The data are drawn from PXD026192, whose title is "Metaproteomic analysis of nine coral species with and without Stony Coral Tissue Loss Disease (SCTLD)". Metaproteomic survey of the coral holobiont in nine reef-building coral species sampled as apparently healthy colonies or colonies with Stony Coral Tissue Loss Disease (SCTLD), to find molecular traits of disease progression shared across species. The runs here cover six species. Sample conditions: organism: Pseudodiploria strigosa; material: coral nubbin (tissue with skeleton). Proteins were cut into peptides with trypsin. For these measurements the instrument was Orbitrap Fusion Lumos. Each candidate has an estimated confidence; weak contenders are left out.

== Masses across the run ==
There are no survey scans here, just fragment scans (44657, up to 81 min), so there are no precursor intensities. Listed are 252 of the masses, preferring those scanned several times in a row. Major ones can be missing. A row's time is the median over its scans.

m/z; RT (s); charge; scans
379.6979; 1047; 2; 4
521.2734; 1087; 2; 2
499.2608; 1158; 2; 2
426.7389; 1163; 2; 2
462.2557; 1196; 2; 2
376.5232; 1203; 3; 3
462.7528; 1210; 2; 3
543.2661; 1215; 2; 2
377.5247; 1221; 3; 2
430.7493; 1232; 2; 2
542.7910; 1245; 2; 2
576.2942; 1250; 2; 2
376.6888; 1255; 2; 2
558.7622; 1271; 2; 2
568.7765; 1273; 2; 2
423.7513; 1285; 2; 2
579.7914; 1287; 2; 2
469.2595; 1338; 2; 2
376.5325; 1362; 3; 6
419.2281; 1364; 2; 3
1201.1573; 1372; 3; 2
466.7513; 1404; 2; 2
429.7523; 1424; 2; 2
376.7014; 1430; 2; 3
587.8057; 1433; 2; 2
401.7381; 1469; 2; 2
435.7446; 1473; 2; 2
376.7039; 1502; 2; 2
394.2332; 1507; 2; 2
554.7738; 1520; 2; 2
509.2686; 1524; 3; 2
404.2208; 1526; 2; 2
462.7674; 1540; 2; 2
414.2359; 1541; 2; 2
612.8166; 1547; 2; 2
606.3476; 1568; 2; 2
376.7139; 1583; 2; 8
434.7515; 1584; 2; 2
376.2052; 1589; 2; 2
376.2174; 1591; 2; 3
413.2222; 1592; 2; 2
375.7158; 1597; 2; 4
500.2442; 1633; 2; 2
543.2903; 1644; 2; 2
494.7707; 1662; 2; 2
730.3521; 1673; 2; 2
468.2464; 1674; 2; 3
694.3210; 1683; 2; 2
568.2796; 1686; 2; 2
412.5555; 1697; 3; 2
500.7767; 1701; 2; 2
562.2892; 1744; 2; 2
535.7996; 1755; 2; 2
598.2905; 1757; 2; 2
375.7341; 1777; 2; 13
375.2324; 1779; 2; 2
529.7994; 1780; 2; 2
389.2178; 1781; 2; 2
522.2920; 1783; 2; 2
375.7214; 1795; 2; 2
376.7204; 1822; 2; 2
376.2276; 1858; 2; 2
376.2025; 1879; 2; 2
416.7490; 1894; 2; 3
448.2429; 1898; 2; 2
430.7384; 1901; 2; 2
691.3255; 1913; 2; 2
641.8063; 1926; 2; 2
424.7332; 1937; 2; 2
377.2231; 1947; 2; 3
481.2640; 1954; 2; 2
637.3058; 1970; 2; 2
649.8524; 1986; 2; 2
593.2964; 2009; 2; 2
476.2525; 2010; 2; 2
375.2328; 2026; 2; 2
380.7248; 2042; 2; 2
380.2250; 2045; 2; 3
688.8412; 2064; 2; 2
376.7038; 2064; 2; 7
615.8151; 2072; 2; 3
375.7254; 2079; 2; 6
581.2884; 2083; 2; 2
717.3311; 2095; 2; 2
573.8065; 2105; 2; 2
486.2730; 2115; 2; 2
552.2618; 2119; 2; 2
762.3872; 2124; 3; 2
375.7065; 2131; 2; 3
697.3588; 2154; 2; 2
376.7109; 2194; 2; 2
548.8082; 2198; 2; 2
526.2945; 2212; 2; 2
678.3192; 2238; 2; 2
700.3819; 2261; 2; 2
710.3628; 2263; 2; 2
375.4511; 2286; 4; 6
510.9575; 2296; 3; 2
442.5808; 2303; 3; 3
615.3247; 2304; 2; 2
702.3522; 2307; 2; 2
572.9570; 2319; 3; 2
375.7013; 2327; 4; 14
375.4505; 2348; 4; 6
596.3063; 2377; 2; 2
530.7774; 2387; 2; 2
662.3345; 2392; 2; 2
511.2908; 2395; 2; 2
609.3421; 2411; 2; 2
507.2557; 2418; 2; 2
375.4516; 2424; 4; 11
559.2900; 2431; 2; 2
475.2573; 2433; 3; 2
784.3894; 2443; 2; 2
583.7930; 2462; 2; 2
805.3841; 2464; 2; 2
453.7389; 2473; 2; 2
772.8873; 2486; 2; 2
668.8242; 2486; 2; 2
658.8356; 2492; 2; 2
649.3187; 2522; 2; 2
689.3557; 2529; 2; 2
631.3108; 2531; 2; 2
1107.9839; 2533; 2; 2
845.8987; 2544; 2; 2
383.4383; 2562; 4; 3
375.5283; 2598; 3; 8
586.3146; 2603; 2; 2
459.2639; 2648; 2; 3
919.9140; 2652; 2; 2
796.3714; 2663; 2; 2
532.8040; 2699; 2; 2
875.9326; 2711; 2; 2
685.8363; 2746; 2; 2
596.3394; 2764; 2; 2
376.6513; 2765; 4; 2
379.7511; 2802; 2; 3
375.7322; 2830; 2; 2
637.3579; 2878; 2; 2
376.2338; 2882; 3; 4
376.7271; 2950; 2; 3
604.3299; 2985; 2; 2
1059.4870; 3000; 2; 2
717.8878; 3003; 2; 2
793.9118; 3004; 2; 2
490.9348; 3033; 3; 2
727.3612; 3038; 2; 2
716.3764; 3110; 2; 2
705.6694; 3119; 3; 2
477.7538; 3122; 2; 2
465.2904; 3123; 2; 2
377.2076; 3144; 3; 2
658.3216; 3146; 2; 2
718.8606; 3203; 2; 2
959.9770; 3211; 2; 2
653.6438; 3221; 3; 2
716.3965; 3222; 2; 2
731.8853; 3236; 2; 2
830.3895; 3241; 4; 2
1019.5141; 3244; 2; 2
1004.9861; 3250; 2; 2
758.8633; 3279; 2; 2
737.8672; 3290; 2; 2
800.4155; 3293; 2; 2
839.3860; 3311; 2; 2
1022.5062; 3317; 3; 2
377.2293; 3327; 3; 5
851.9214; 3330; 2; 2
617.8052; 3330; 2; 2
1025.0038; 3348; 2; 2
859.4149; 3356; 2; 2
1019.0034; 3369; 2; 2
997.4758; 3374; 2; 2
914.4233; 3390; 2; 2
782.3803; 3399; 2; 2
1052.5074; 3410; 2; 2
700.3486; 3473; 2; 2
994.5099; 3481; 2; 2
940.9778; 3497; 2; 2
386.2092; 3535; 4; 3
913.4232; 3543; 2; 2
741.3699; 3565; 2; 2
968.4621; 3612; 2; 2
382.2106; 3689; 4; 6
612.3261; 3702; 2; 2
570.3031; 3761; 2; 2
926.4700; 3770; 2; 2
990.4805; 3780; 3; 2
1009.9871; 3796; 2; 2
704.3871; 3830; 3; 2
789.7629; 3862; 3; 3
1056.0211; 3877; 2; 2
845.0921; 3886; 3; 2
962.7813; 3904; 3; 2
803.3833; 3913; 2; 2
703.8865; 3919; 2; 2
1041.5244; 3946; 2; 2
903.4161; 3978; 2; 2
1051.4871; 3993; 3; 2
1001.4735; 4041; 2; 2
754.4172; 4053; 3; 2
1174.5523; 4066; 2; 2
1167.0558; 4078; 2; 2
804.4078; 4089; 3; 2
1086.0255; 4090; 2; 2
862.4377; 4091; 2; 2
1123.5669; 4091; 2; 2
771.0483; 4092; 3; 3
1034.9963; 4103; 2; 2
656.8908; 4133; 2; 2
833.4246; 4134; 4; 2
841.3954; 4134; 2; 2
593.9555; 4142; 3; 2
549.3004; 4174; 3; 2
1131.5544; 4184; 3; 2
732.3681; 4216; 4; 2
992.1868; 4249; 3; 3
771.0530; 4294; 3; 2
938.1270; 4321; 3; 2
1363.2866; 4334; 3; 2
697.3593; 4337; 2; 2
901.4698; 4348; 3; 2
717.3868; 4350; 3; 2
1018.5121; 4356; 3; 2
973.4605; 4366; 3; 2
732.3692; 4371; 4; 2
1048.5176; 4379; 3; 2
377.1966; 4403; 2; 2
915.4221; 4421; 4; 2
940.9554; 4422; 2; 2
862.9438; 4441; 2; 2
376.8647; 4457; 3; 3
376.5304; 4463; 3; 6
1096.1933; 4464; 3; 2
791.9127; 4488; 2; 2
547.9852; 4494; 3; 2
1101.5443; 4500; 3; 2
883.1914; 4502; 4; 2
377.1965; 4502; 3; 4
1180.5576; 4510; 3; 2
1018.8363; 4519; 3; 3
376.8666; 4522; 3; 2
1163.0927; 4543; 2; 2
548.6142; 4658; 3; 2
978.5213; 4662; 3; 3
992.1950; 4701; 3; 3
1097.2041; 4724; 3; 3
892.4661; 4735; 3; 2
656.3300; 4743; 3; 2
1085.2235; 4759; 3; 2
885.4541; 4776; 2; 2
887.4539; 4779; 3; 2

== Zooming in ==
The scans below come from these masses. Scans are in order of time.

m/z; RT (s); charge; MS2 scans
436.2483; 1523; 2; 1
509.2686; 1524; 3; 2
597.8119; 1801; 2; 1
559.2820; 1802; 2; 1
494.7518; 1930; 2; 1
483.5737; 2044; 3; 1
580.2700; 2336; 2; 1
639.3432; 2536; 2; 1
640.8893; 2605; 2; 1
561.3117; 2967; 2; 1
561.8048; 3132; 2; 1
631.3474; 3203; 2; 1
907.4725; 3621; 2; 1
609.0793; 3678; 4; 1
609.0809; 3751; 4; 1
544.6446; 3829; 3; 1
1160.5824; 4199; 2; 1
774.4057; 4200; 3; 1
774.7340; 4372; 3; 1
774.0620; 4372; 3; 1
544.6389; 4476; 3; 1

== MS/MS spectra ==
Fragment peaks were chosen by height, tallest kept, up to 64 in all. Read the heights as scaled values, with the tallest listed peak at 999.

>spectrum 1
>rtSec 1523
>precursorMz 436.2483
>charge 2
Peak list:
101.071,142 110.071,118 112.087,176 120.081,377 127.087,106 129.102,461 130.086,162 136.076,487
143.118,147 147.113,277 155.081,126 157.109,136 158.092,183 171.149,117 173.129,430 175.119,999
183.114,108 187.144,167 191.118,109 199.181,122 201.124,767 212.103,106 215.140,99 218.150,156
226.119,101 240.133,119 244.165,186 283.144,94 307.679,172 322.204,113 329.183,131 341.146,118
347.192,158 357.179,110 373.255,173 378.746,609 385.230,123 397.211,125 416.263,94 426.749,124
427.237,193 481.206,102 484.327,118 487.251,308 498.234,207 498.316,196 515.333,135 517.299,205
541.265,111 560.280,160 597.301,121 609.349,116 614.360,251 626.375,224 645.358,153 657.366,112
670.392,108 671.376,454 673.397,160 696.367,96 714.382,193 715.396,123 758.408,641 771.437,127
Proposed sequence: LSGPGLEAK (prob. 99%)
Interpreted peaks:
201.124: b2+
758.408: y8+
129.102: y1-H2O+
671.376: y7+
173.129: a2+
147.113: y1+
517.299: y5+
307.679: y6++
130.086: y1-NH3+
347.192: y3+
218.150: y2+
329.183: y3-H2O+
397.211: int. PGLE
240.133: b3-H2O+
183.114: b2-H2O+
212.103: int. GPG

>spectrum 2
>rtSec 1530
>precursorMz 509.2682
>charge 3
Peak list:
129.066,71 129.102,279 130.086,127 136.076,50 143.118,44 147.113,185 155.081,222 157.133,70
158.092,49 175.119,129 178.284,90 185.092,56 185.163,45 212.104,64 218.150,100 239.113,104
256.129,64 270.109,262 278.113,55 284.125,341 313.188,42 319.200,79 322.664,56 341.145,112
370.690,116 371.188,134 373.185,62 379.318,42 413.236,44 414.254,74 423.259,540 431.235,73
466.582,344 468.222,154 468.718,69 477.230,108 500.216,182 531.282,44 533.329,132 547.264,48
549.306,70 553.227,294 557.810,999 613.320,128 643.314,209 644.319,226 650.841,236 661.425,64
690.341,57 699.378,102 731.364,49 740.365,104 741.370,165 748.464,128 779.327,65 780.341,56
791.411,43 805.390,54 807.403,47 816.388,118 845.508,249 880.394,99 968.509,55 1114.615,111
Proposed sequence: AGPGEPGDPSKTITAK (prob. 99%)
Interpreted peaks:
557.810: y11++
423.259: y8++
466.582: y14+++
284.125: int. PGE
553.227: int. PGEPGD
129.102: y1-H2O+
270.109: int. PGD
845.508: y8+
650.841: y13++
155.081: int. GP
147.113: y1+
533.329: y5+
613.320: y12-H2O++
748.464: y7+
130.086: y1-NH3+
341.145: int. GPGE
1114.615: y11+
699.378: y14++
218.150: y2+
319.200: y3+
414.254: y8-H2O++
129.066: b2+
661.425: y6+
212.104: int. GPG
690.341: b15++
185.092: int. PS
313.188: int. PSK

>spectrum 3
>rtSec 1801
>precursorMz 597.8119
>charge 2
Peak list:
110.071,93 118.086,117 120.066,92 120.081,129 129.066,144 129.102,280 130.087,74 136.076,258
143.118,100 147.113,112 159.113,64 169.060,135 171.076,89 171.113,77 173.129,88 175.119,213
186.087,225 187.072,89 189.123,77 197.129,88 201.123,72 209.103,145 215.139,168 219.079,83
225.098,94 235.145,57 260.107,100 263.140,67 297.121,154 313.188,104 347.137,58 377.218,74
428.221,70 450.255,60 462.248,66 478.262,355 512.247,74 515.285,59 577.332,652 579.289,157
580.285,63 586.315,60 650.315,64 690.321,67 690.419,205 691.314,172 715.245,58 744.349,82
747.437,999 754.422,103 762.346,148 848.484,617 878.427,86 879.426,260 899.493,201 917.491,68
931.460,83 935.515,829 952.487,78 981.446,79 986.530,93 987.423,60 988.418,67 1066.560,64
Proposed sequence: AGMSTGIVTTTR (prob. 99%)
Interpreted peaks:
747.437: y7+
935.515: y9+
577.332: y5+
848.484: y8+
478.262: y4+
175.119: y1+
690.419: y6+
129.066: b2+
260.107: b3+
143.118: int. GI-CO
173.129: int. VT-CO
219.079: int. MS
171.113: int. GI
377.218: y3+
201.123: int. VT
1066.560: y10+
347.137: b4+

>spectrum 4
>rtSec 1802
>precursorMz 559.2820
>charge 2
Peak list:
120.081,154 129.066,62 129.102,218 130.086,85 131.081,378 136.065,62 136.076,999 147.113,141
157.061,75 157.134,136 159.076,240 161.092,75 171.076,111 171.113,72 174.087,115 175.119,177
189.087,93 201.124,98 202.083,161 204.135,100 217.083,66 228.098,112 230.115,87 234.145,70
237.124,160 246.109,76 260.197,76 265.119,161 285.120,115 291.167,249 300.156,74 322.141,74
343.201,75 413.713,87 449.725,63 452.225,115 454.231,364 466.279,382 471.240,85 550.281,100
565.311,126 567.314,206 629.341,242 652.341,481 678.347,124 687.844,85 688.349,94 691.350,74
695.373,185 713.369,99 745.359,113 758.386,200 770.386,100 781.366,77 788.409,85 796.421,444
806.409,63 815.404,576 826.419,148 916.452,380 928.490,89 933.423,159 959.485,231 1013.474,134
Proposed sequence: SAYTQIYSGK (prob. 99%)
Interpreted peaks:
136.076: imm(Y)
796.421: y7+
131.081: a2+
454.231: y4+
291.167: y3+
159.076: b2+
959.485: y8+
129.102: y1-H2O+
567.314: y5+
695.373: y6+
147.113: y1+
678.347: y6-NH3+
204.135: y2+
471.240: y8-H2O++
130.086: y1-NH3+
343.201: int. TQI
322.141: b3+

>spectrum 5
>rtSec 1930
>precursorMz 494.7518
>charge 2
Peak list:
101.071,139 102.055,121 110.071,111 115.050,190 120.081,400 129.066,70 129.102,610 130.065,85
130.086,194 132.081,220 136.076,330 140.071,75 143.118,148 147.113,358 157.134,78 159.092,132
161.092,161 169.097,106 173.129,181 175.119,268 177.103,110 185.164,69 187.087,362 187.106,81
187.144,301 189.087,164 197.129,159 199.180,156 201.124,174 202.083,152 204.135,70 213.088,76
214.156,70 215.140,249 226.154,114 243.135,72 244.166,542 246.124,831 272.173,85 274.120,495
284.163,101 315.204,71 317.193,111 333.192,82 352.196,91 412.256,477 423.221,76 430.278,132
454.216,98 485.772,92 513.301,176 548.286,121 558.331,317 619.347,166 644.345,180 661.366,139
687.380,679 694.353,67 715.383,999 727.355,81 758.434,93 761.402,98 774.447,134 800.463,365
Proposed sequence: SWAMTPAPK (prob. 99%)
Interpreted peaks:
715.383: y7+
246.124: a2+
129.102: y1-H2O+
244.166: y2+
274.120: b2+
412.256: y4+
147.113: y1+
130.086: y1-NH3+
644.345: y6+
513.301: y5+
159.092: imm(W)
226.154: y2-H2O+
315.204: y3+

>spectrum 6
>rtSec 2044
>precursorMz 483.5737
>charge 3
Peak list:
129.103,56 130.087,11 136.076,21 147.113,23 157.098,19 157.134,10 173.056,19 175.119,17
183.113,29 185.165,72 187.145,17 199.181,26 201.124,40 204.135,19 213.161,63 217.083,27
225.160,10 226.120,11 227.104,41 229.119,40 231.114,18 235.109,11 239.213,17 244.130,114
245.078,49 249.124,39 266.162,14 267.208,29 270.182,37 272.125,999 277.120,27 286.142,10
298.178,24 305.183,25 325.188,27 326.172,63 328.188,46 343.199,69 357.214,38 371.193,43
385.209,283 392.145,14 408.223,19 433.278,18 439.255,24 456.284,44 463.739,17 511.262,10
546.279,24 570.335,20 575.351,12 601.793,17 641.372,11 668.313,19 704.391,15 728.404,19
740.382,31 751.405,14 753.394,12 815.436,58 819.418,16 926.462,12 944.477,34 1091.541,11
Proposed sequence: LDEFESSAHKTGK (prob. 90%)
Interpreted peaks:
815.436: y8+
129.103: y1-H2O+
229.119: b2+
201.124: a2+
944.477: y9+
305.183: y3+
546.279: y10++
147.113: y1+
570.335: y5+
408.223: y8++
728.404: y7+
668.313: y12++
204.135: y2+
433.278: y4+
463.739: y9-H2O++
601.793: y11-H2O++
926.462: y9-H2O+
1091.541: y10+
130.087: y1-NH3+
641.372: y6+

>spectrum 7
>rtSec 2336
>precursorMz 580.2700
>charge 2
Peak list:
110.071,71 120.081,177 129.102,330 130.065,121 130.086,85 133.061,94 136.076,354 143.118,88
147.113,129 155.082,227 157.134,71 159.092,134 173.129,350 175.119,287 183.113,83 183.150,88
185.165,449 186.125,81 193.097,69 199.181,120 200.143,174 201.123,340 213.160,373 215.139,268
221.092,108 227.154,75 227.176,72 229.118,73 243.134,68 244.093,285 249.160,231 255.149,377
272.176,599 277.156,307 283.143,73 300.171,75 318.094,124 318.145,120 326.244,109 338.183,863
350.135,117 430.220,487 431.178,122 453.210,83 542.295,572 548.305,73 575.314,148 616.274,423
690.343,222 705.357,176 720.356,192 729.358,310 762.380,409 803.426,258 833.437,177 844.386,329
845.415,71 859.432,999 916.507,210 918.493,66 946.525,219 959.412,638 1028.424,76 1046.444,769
Proposed sequence: LSDDIYDYR (prob. 99%)
Interpreted peaks:
338.183: y2+
1046.444: y8+
959.412: y7+
616.274: y4+
136.076: imm(Y)
173.129: a2+
201.123: b2+
844.386: y6+
729.358: y5+
175.119: y1+
318.094: int. SDD
431.178: b4+
453.210: y3+
183.113: b2-H2O+

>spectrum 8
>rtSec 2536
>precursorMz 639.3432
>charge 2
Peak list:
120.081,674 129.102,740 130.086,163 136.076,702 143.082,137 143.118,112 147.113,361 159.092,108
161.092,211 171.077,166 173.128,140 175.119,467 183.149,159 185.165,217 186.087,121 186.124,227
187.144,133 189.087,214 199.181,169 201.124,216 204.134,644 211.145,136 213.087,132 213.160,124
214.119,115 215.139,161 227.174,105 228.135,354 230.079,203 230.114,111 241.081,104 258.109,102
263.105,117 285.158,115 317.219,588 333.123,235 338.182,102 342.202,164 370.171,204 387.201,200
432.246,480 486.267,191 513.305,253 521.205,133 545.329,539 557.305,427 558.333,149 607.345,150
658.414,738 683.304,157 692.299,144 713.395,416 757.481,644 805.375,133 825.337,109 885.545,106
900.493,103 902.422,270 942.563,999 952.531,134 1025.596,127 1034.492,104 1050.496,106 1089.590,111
Proposed sequence: unassigned

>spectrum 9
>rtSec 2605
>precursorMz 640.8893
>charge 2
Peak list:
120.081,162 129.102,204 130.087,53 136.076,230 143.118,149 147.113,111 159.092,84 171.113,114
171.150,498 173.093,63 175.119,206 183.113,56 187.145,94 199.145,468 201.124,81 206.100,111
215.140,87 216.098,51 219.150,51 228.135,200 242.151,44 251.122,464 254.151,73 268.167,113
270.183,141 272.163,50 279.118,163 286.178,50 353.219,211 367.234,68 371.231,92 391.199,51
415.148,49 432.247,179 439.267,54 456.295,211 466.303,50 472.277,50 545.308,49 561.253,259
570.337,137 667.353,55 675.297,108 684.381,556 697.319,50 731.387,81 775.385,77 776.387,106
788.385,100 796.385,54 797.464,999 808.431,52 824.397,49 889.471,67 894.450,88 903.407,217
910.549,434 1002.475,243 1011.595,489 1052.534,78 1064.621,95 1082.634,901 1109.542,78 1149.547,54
Proposed sequence: VVATILNPQGIR (prob. 75%)
Interpreted peaks:
797.464: y7+
1082.634: y10+
684.381: y6+
171.150: a2+
1011.595: y9+
199.145: b2+
910.549: y8+
353.219: b4-H2O+
175.119: y1+
228.135: int. LN
143.118: int. VA-CO
270.183: b3+
570.337: y5+
171.113: int. VA
268.167: int. ATI-H2O
1064.621: y10-H2O+
187.145: int. TI-CO
371.231: b4+
215.140: int. TI
254.151: int. VAT-H2O
173.093: int. AT
667.353: y6-NH3+
466.303: b5-H2O+
286.178: int. ATI
272.163: int. VAT

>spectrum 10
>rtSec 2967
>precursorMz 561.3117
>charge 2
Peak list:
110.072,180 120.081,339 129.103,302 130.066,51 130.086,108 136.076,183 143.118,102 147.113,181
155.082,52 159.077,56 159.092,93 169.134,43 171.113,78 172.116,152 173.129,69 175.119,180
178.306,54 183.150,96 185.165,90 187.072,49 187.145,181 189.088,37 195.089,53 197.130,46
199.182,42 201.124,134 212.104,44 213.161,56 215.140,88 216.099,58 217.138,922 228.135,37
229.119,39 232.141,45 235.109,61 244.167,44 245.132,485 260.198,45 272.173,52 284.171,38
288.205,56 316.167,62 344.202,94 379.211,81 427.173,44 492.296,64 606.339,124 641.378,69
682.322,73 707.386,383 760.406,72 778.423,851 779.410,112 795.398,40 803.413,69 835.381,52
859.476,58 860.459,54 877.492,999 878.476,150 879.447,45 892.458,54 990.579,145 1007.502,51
Proposed sequence: MLVATNLFGR (prob. 99%)
Interpreted peaks:
877.492: y8+
217.138: a2+
778.423: y7+
245.132: b2+
707.386: y6+
120.081: imm(F)
175.119: y1+
990.579: y9+
606.339: y5+
143.118: int. VA-CO
344.202: b3+
185.165: int. LV-CO
379.211: y3+
171.113: int. VA
760.406: y7-H2O+
492.296: y4+
216.099: int. TN
859.476: y8-H2O+
213.161: int. LV
860.459: y8-NH3+
232.141: y2+
228.135: int. NL

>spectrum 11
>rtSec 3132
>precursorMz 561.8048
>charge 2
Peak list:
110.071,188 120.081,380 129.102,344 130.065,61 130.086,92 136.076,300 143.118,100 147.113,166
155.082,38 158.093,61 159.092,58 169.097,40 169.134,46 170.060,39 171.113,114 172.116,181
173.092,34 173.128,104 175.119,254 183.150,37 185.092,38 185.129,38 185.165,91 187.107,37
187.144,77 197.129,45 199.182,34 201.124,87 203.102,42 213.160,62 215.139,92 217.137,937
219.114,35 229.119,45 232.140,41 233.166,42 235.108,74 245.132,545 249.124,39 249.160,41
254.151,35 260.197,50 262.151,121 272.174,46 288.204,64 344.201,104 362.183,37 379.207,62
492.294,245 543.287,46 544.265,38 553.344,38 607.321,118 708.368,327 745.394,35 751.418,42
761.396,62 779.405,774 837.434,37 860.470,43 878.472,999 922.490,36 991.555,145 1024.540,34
Compared with scan 10, the neutral mass is about 0.99 Da heavier. Shared peaks include that scan's b2+, b3+, y1+, y2+, y3+ and y4+. Shifted by that mass: that scan's y5+ to 607.321, y6+ to 708.368, y7+ to 779.405, y8+ to 878.472, y9+ to 991.555.
Proposed sequence: MLVATN[+0.9840]LFGR (prob. 99%)
Interpreted peaks:
878.472: y8+
217.137: a2+
779.405: y7+
245.132: b2+
120.081: imm(F)
708.368: y6+
175.119: y1+
492.294: y4+
991.555: y9+
607.321: y5+
171.113: int. VA
344.201: b3+
143.118: int. VA-CO
185.165: int. LV-CO
201.124: int. N[+0.9840]L-CO
379.207: y3+
761.396: y7-H2O+
213.160: int. LV
158.093: y1-NH3+
229.119: int. N[+0.9840]L
860.470: y8-H2O+
232.140: y2+
155.082: int. AT-H2O
362.183: y3-NH3+
173.092: int. AT

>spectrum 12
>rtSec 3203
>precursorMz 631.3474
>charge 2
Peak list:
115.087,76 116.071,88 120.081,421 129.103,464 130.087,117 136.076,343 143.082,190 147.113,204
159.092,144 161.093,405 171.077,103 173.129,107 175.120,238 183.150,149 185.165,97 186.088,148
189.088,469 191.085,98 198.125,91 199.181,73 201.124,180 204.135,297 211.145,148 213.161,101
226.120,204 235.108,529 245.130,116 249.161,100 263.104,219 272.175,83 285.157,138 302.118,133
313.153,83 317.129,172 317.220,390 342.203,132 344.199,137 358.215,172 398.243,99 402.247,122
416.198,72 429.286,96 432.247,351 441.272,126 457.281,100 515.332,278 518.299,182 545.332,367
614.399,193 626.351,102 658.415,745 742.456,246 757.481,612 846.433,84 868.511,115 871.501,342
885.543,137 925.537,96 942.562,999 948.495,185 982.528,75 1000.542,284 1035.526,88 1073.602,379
Proposed sequence: none found

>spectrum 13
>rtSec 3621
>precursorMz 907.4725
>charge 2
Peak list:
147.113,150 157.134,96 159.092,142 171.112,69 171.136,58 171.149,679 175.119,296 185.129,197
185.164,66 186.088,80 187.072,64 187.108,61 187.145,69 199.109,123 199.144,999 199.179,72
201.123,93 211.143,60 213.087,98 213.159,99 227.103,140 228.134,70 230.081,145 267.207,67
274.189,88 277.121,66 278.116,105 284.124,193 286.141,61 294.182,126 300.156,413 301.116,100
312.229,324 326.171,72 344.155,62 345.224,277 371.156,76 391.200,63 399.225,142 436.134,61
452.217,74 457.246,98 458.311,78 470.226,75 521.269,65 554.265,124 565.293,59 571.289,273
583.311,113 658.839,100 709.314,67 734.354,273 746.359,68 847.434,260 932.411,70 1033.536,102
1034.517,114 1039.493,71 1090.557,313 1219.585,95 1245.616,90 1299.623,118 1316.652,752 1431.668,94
Proposed sequence: VVLADPEGSVLYNYFK (prob. 99%)
Interpreted peaks:
199.144: b2+
1316.652: y11+
171.149: a2+
300.156: int. LAD
312.229: b3+
1090.557: y9+
571.289: y4+
734.354: y5+
847.434: y6+
185.129: int. LA
284.124: int. ADP
147.113: y1+
399.225: int. VLAD
227.103: int. PE
294.182: y2+
554.265: y4-NH3+
199.109: int. PE-CO
1299.623: y11-NH3+
583.311: int. PEGSVL
278.116: int. YN
1033.536: y8+
213.159: int. VL
213.087: int. DP
457.246: y3+
157.134: int. LA-CO
1431.668: y12+
371.156: int. PEGS
470.226: int. PEGSV
185.164: int. VL-CO
187.072: int. AD
391.200: int. LYN
187.108: int. SV

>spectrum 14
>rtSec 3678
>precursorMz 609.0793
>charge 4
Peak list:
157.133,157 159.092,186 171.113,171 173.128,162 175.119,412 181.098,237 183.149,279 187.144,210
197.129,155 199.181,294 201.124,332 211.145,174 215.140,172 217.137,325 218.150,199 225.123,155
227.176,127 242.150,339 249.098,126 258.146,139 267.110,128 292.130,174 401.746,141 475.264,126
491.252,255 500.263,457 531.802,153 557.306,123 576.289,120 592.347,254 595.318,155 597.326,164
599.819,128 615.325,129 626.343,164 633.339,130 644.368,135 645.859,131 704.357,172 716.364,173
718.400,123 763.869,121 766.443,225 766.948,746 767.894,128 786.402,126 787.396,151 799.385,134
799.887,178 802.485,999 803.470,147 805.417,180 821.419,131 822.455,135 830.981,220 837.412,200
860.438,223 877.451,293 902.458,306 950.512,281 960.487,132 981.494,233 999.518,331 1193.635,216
Proposed sequence: LQALIDRHDKLMPPTQETQAK (prob. 90%)
Interpreted peaks:
500.263: y9++
242.150: b2+
201.124: y2-NH3+
999.518: y9+
902.458: y8+
491.252: y9-H2O++
981.494: y9-H2O+
218.150: y2+
805.417: y7+
704.357: y6+
225.123: b2-NH3+
787.396: y7-H2O+
576.289: y5+

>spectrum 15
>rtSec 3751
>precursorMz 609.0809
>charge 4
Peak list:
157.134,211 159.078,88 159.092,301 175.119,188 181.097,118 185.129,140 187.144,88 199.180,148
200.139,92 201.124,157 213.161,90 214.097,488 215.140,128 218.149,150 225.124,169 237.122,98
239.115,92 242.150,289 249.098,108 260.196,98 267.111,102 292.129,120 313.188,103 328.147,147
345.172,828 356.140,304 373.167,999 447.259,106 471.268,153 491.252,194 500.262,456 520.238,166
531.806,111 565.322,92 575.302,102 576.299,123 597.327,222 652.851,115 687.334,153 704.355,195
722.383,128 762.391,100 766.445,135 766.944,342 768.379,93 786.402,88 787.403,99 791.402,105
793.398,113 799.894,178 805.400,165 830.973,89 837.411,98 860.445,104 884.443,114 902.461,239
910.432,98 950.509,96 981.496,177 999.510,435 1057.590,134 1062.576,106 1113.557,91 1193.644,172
Same precursor as scan 14. The peaks in common include that scan's b2+, y2+, y5+, y6+, y7+, y8+, y9+ and y9++.
Proposed sequence: LQALIDRHDKLMPPTQETQAK (prob. 99%)
Interpreted peaks:
500.262: y9++
999.510: y9+
242.150: b2+
902.461: y8+
704.355: y6+
491.252: y9-H2O++
981.496: y9-H2O+
225.124: b2-NH3+
805.400: y7+
201.124: y2-NH3+
687.334: y6-NH3+
218.149: y2+
576.299: y5+
884.443: y8-H2O+
1062.576: b9+
447.259: y4+
313.188: b3+
787.403: y7-H2O+
200.139: y2-H2O+

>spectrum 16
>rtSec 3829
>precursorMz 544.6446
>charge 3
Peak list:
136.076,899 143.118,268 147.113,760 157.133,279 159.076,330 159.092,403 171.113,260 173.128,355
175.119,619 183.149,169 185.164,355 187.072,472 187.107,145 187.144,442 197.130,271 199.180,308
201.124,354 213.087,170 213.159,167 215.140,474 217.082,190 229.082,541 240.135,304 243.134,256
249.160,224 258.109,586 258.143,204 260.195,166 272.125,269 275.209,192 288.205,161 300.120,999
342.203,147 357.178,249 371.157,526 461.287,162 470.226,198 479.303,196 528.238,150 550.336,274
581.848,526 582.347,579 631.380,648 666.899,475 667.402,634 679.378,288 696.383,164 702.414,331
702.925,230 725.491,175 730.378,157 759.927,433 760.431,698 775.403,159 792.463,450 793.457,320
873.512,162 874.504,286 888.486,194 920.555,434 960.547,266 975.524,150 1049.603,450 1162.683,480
Proposed sequence: [+42.0106]-ADAAVIEKLEAGFKK (prob. 90%)
Interpreted peaks:
300.120: b3+
147.113: y1+
760.431: y14++ 13C
631.380: y11++
667.402: y12++ 13C
258.109: int. DAA
582.347: y10++ 13C
229.082: b2+
581.848: y10++
371.157: b4+
1162.683: y10+
666.899: y12++
792.463: y7+
1049.603: y9+
920.555: y8+
759.927: y14++
702.414: y13++
679.378: y6+
550.336: y5+
272.125: a3+
357.178: int. DAAV
470.226: b5+
479.303: y4+
275.209: y2+
461.287: y4-H2O+
342.203: int. VIE

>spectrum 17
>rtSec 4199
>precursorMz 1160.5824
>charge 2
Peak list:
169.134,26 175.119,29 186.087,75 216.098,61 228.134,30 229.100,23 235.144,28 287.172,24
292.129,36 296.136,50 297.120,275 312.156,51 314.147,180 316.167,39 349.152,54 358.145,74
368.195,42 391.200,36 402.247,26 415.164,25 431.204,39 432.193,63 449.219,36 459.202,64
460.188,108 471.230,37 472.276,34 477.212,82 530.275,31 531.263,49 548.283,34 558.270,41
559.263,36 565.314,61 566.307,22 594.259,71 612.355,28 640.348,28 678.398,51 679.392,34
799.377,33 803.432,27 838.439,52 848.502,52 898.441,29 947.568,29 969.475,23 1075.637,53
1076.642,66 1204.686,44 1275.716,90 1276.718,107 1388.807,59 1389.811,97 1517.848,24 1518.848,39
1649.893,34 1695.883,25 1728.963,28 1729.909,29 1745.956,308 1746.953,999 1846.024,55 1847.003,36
Proposed sequence: [-17.0265]-QGQYVPM[+15.9949]EIAEQVAVIYAGVR (prob. 90%)
Interpreted peaks:
297.120: b3+
460.188: b4+
1276.718: y12+ 13C
1389.811: y13+ 13C
1275.716: y12+
1076.642: y10+ 13C
432.193: a4+
565.314: y5+
1388.807: y13+
349.152: int. GQY
1075.637: y10+
848.502: y8+
678.398: y6+
531.263: a5+
1204.686: y11+
1518.848: y14+ 13C
559.263: b5+
292.129: int. YAG
391.200: int. QYV
548.283: y5-NH3+
228.134: int. AGV
947.568: y9+
175.119: y1+
402.247: y4+
1517.848: y14+

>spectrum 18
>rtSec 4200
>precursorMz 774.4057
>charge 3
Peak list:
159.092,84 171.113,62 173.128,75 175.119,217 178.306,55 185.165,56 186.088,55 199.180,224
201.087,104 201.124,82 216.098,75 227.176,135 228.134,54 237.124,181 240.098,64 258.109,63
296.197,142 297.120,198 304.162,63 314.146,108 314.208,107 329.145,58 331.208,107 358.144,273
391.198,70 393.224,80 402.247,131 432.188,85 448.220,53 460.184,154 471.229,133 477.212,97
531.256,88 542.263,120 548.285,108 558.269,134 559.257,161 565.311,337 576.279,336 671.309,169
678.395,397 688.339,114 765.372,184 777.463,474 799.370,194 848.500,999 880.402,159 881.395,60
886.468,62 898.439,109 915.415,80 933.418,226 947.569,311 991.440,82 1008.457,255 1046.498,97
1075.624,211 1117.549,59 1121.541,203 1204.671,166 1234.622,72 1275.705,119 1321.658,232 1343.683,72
Against scan 17, the neutral mass is about 1.05 Da heavier. The peaks in common include that scan's y4+, y5+, y6+, y8+, y9+, y10+, y11+ and y12+.
Proposed sequence: QGQYVPMEIAEQVAVIYAGVR (prob. 99%)
Interpreted peaks:
848.500: y8+
777.463: y7+
678.395: y6+
565.311: y5+
576.279: b5+
947.569: y9+
358.144: int. PME
933.418: b8+
175.119: y1+
1075.624: y10+
297.120: b3-NH3+
671.309: int. PMEIAE
1204.671: y11+
559.257: b5-NH3+
460.184: b4-NH3+
558.269: b5-H2O+
471.229: int. PMEI
402.247: y4+
542.263: int. PMEIA
1275.705: y12+
314.146: b3+
548.285: y5-NH3+
331.208: y3+
201.087: int. AE
477.212: b4+
1046.498: b9+
391.198: int. QYV
240.098: int. EQ-H2O
258.109: int. EQ
171.113: int. VA
329.145: int. AEQ
186.088: b2+
228.134: int. QV
448.220: int. GQYV
Probably mixed in: ILSLIQDWADAFR (2+, m/z 774.41): b2+ 227.176, b3+ 314.208, y3+ 393.224, y6+ 765.372, y7+ 880.402, y8+ 1008.457, y9+ 1121.541, y10+ 1234.622, y11+ 1321.658

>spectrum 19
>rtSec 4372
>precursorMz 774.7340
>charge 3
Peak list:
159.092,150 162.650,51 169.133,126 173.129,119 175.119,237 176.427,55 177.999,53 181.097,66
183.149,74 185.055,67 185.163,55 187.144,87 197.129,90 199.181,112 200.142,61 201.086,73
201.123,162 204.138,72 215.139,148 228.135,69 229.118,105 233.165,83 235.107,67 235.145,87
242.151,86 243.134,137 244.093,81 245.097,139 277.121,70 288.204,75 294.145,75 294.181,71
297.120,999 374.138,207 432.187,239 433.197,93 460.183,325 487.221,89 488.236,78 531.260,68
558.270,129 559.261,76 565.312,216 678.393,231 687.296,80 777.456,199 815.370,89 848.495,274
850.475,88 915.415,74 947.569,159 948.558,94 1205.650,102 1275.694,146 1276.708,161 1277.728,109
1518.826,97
Compared with scan 18, this peptide measures about 0.98 Da heavier. Shared peaks include that scan's y1+, y5+, y6+, y7+, y8+ and y9+. Shifted by that mass: that scan's y11+ to 1205.650, y12+ to 1276.708.
Proposed sequence: QGQYVPMEIAEQ[+0.9840]VAVIYAGVR (prob. 80%)
Interpreted peaks:
297.120: b3-NH3+
460.183: b4-NH3+
848.495: y8+
175.119: y1+
678.393: y6+
565.312: y5+
777.456: y7+
201.123: int. Q[+0.9840]V-CO
1276.708: y12+
947.569: y9+
215.139: int. EI-CO
243.134: int. EI
558.270: b5-H2O+
169.133: int. VP-CO
229.118: int. Q[+0.9840]V
1205.650: y11+
1518.826: y14+
197.129: int. VP
559.261: b5-NH3+
915.415: b8-H2O+
201.086: int. AE
228.135: int. AGV
235.107: int. YA

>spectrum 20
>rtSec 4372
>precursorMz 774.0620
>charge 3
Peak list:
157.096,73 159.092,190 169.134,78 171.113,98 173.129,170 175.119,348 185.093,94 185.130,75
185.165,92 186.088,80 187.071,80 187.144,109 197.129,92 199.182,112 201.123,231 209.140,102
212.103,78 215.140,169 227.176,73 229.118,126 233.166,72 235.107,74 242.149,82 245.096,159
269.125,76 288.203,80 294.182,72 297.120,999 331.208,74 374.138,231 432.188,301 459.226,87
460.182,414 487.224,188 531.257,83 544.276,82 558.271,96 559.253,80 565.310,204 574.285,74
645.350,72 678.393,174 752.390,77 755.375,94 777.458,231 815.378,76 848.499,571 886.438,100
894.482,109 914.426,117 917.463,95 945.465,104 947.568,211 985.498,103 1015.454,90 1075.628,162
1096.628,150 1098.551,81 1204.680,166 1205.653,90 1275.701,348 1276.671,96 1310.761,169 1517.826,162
The same neutral mass as scan 17, at another charge, but 3 min later. Recurring here: that scan's y5+, y6+, y8+, y9+, y10+, y11+, y12+ and y14+.
Proposed sequence: [-17.0265]-QGQYVPM[+15.9949]EIAEQVAVIYAGVR (prob. 99%)
Interpreted peaks:
297.120: b3+
848.499: y8+
460.182: b4+
175.119: y1+
1275.701: y12+
432.188: a4+
777.458: y7+
374.138: int. PM[+15.9949]E
947.568: y9+
565.310: y5+
487.224: int. PM[+15.9949]EI
678.393: y6+
1204.680: y11+
1075.628: y10+
1517.826: y14+
245.096: int. PM[+15.9949]
171.113: int. VA
197.129: int. VP
531.257: a5+
559.253: b5+
186.088: int. GQ
169.134: int. VP-CO
269.125: a3+
185.130: int. IA
331.208: y3+
235.107: int. YA
157.096: int. GV

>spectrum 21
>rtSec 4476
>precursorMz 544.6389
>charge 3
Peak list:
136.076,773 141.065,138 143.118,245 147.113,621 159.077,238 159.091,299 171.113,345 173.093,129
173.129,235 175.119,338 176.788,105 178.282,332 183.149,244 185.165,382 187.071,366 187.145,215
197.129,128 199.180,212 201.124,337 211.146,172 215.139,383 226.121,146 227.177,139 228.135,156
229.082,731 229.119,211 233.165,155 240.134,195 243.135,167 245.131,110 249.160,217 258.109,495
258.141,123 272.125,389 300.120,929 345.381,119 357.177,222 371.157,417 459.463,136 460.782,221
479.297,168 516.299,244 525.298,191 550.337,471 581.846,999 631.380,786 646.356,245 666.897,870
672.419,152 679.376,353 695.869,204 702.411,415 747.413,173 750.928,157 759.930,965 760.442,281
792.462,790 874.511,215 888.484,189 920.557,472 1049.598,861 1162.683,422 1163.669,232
Same precursor as scan 16, but 11 min later. The peaks in common include that scan's y8+, y9+, y10+, y10++, y11++, y12++, y13++ and y14++.
Proposed sequence: [+42.0106]-ADAAVIEKLEAGFKK (prob. 99%)
Interpreted peaks:
581.846: y10++
759.930: y14++
300.120: b3+
666.897: y12++
1049.598: y9+
792.462: y7+
631.380: y11++
229.082: b2+
147.113: y1+
258.109: int. DAA
920.557: y8+
550.337: y5+
1162.683: y10+
371.157: b4+
702.411: y13++
272.125: a3+
215.139: int. IE-CO
187.071: int. DA
679.376: y6+
171.113: int. AV
143.118: int. AV-CO
516.299: y9-H2O++
159.077: int. DA-CO
357.177: int. DAAV
460.782: y8++
525.298: y9++
479.297: y4+
243.135: int. IE
750.928: y14-H2O++

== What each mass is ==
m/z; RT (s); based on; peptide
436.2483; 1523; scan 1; LSGPGLEAK
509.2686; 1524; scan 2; AGPGEPGDPSKTITAK
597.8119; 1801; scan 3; AGMSTGIVTTTR
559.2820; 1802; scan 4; SAYTQIYSGK
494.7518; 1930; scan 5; SWAMTPAPK
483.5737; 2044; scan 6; LDEFESSAHKTGK
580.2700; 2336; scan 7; LSDDIYDYR
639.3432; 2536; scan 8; unassigned
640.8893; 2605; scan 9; VVATILNPQGIR (uncertain)
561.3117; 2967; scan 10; MLVATNLFGR
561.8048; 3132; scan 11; MLVATN[+0.9840]LFGR
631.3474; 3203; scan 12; unassigned
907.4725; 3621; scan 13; VVLADPEGSVLYNYFK
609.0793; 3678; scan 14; LQALIDRHDKLMPPTQETQAK
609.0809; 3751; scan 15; LQALIDRHDKLMPPTQETQAK
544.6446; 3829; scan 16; [+42.0106]-ADAAVIEKLEAGFKK
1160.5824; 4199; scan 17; [-17.0265]-QGQYVPM[+15.9949]EIAEQVAVIYAGVR
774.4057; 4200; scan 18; QGQYVPMEIAEQVAVIYAGVR
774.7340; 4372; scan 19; QGQYVPMEIAEQ[+0.9840]VAVIYAGVR (uncertain)
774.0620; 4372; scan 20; [-17.0265]-QGQYVPM[+15.9949]EIAEQVAVIYAGVR
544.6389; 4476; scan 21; [+42.0106]-ADAAVIEKLEAGFKK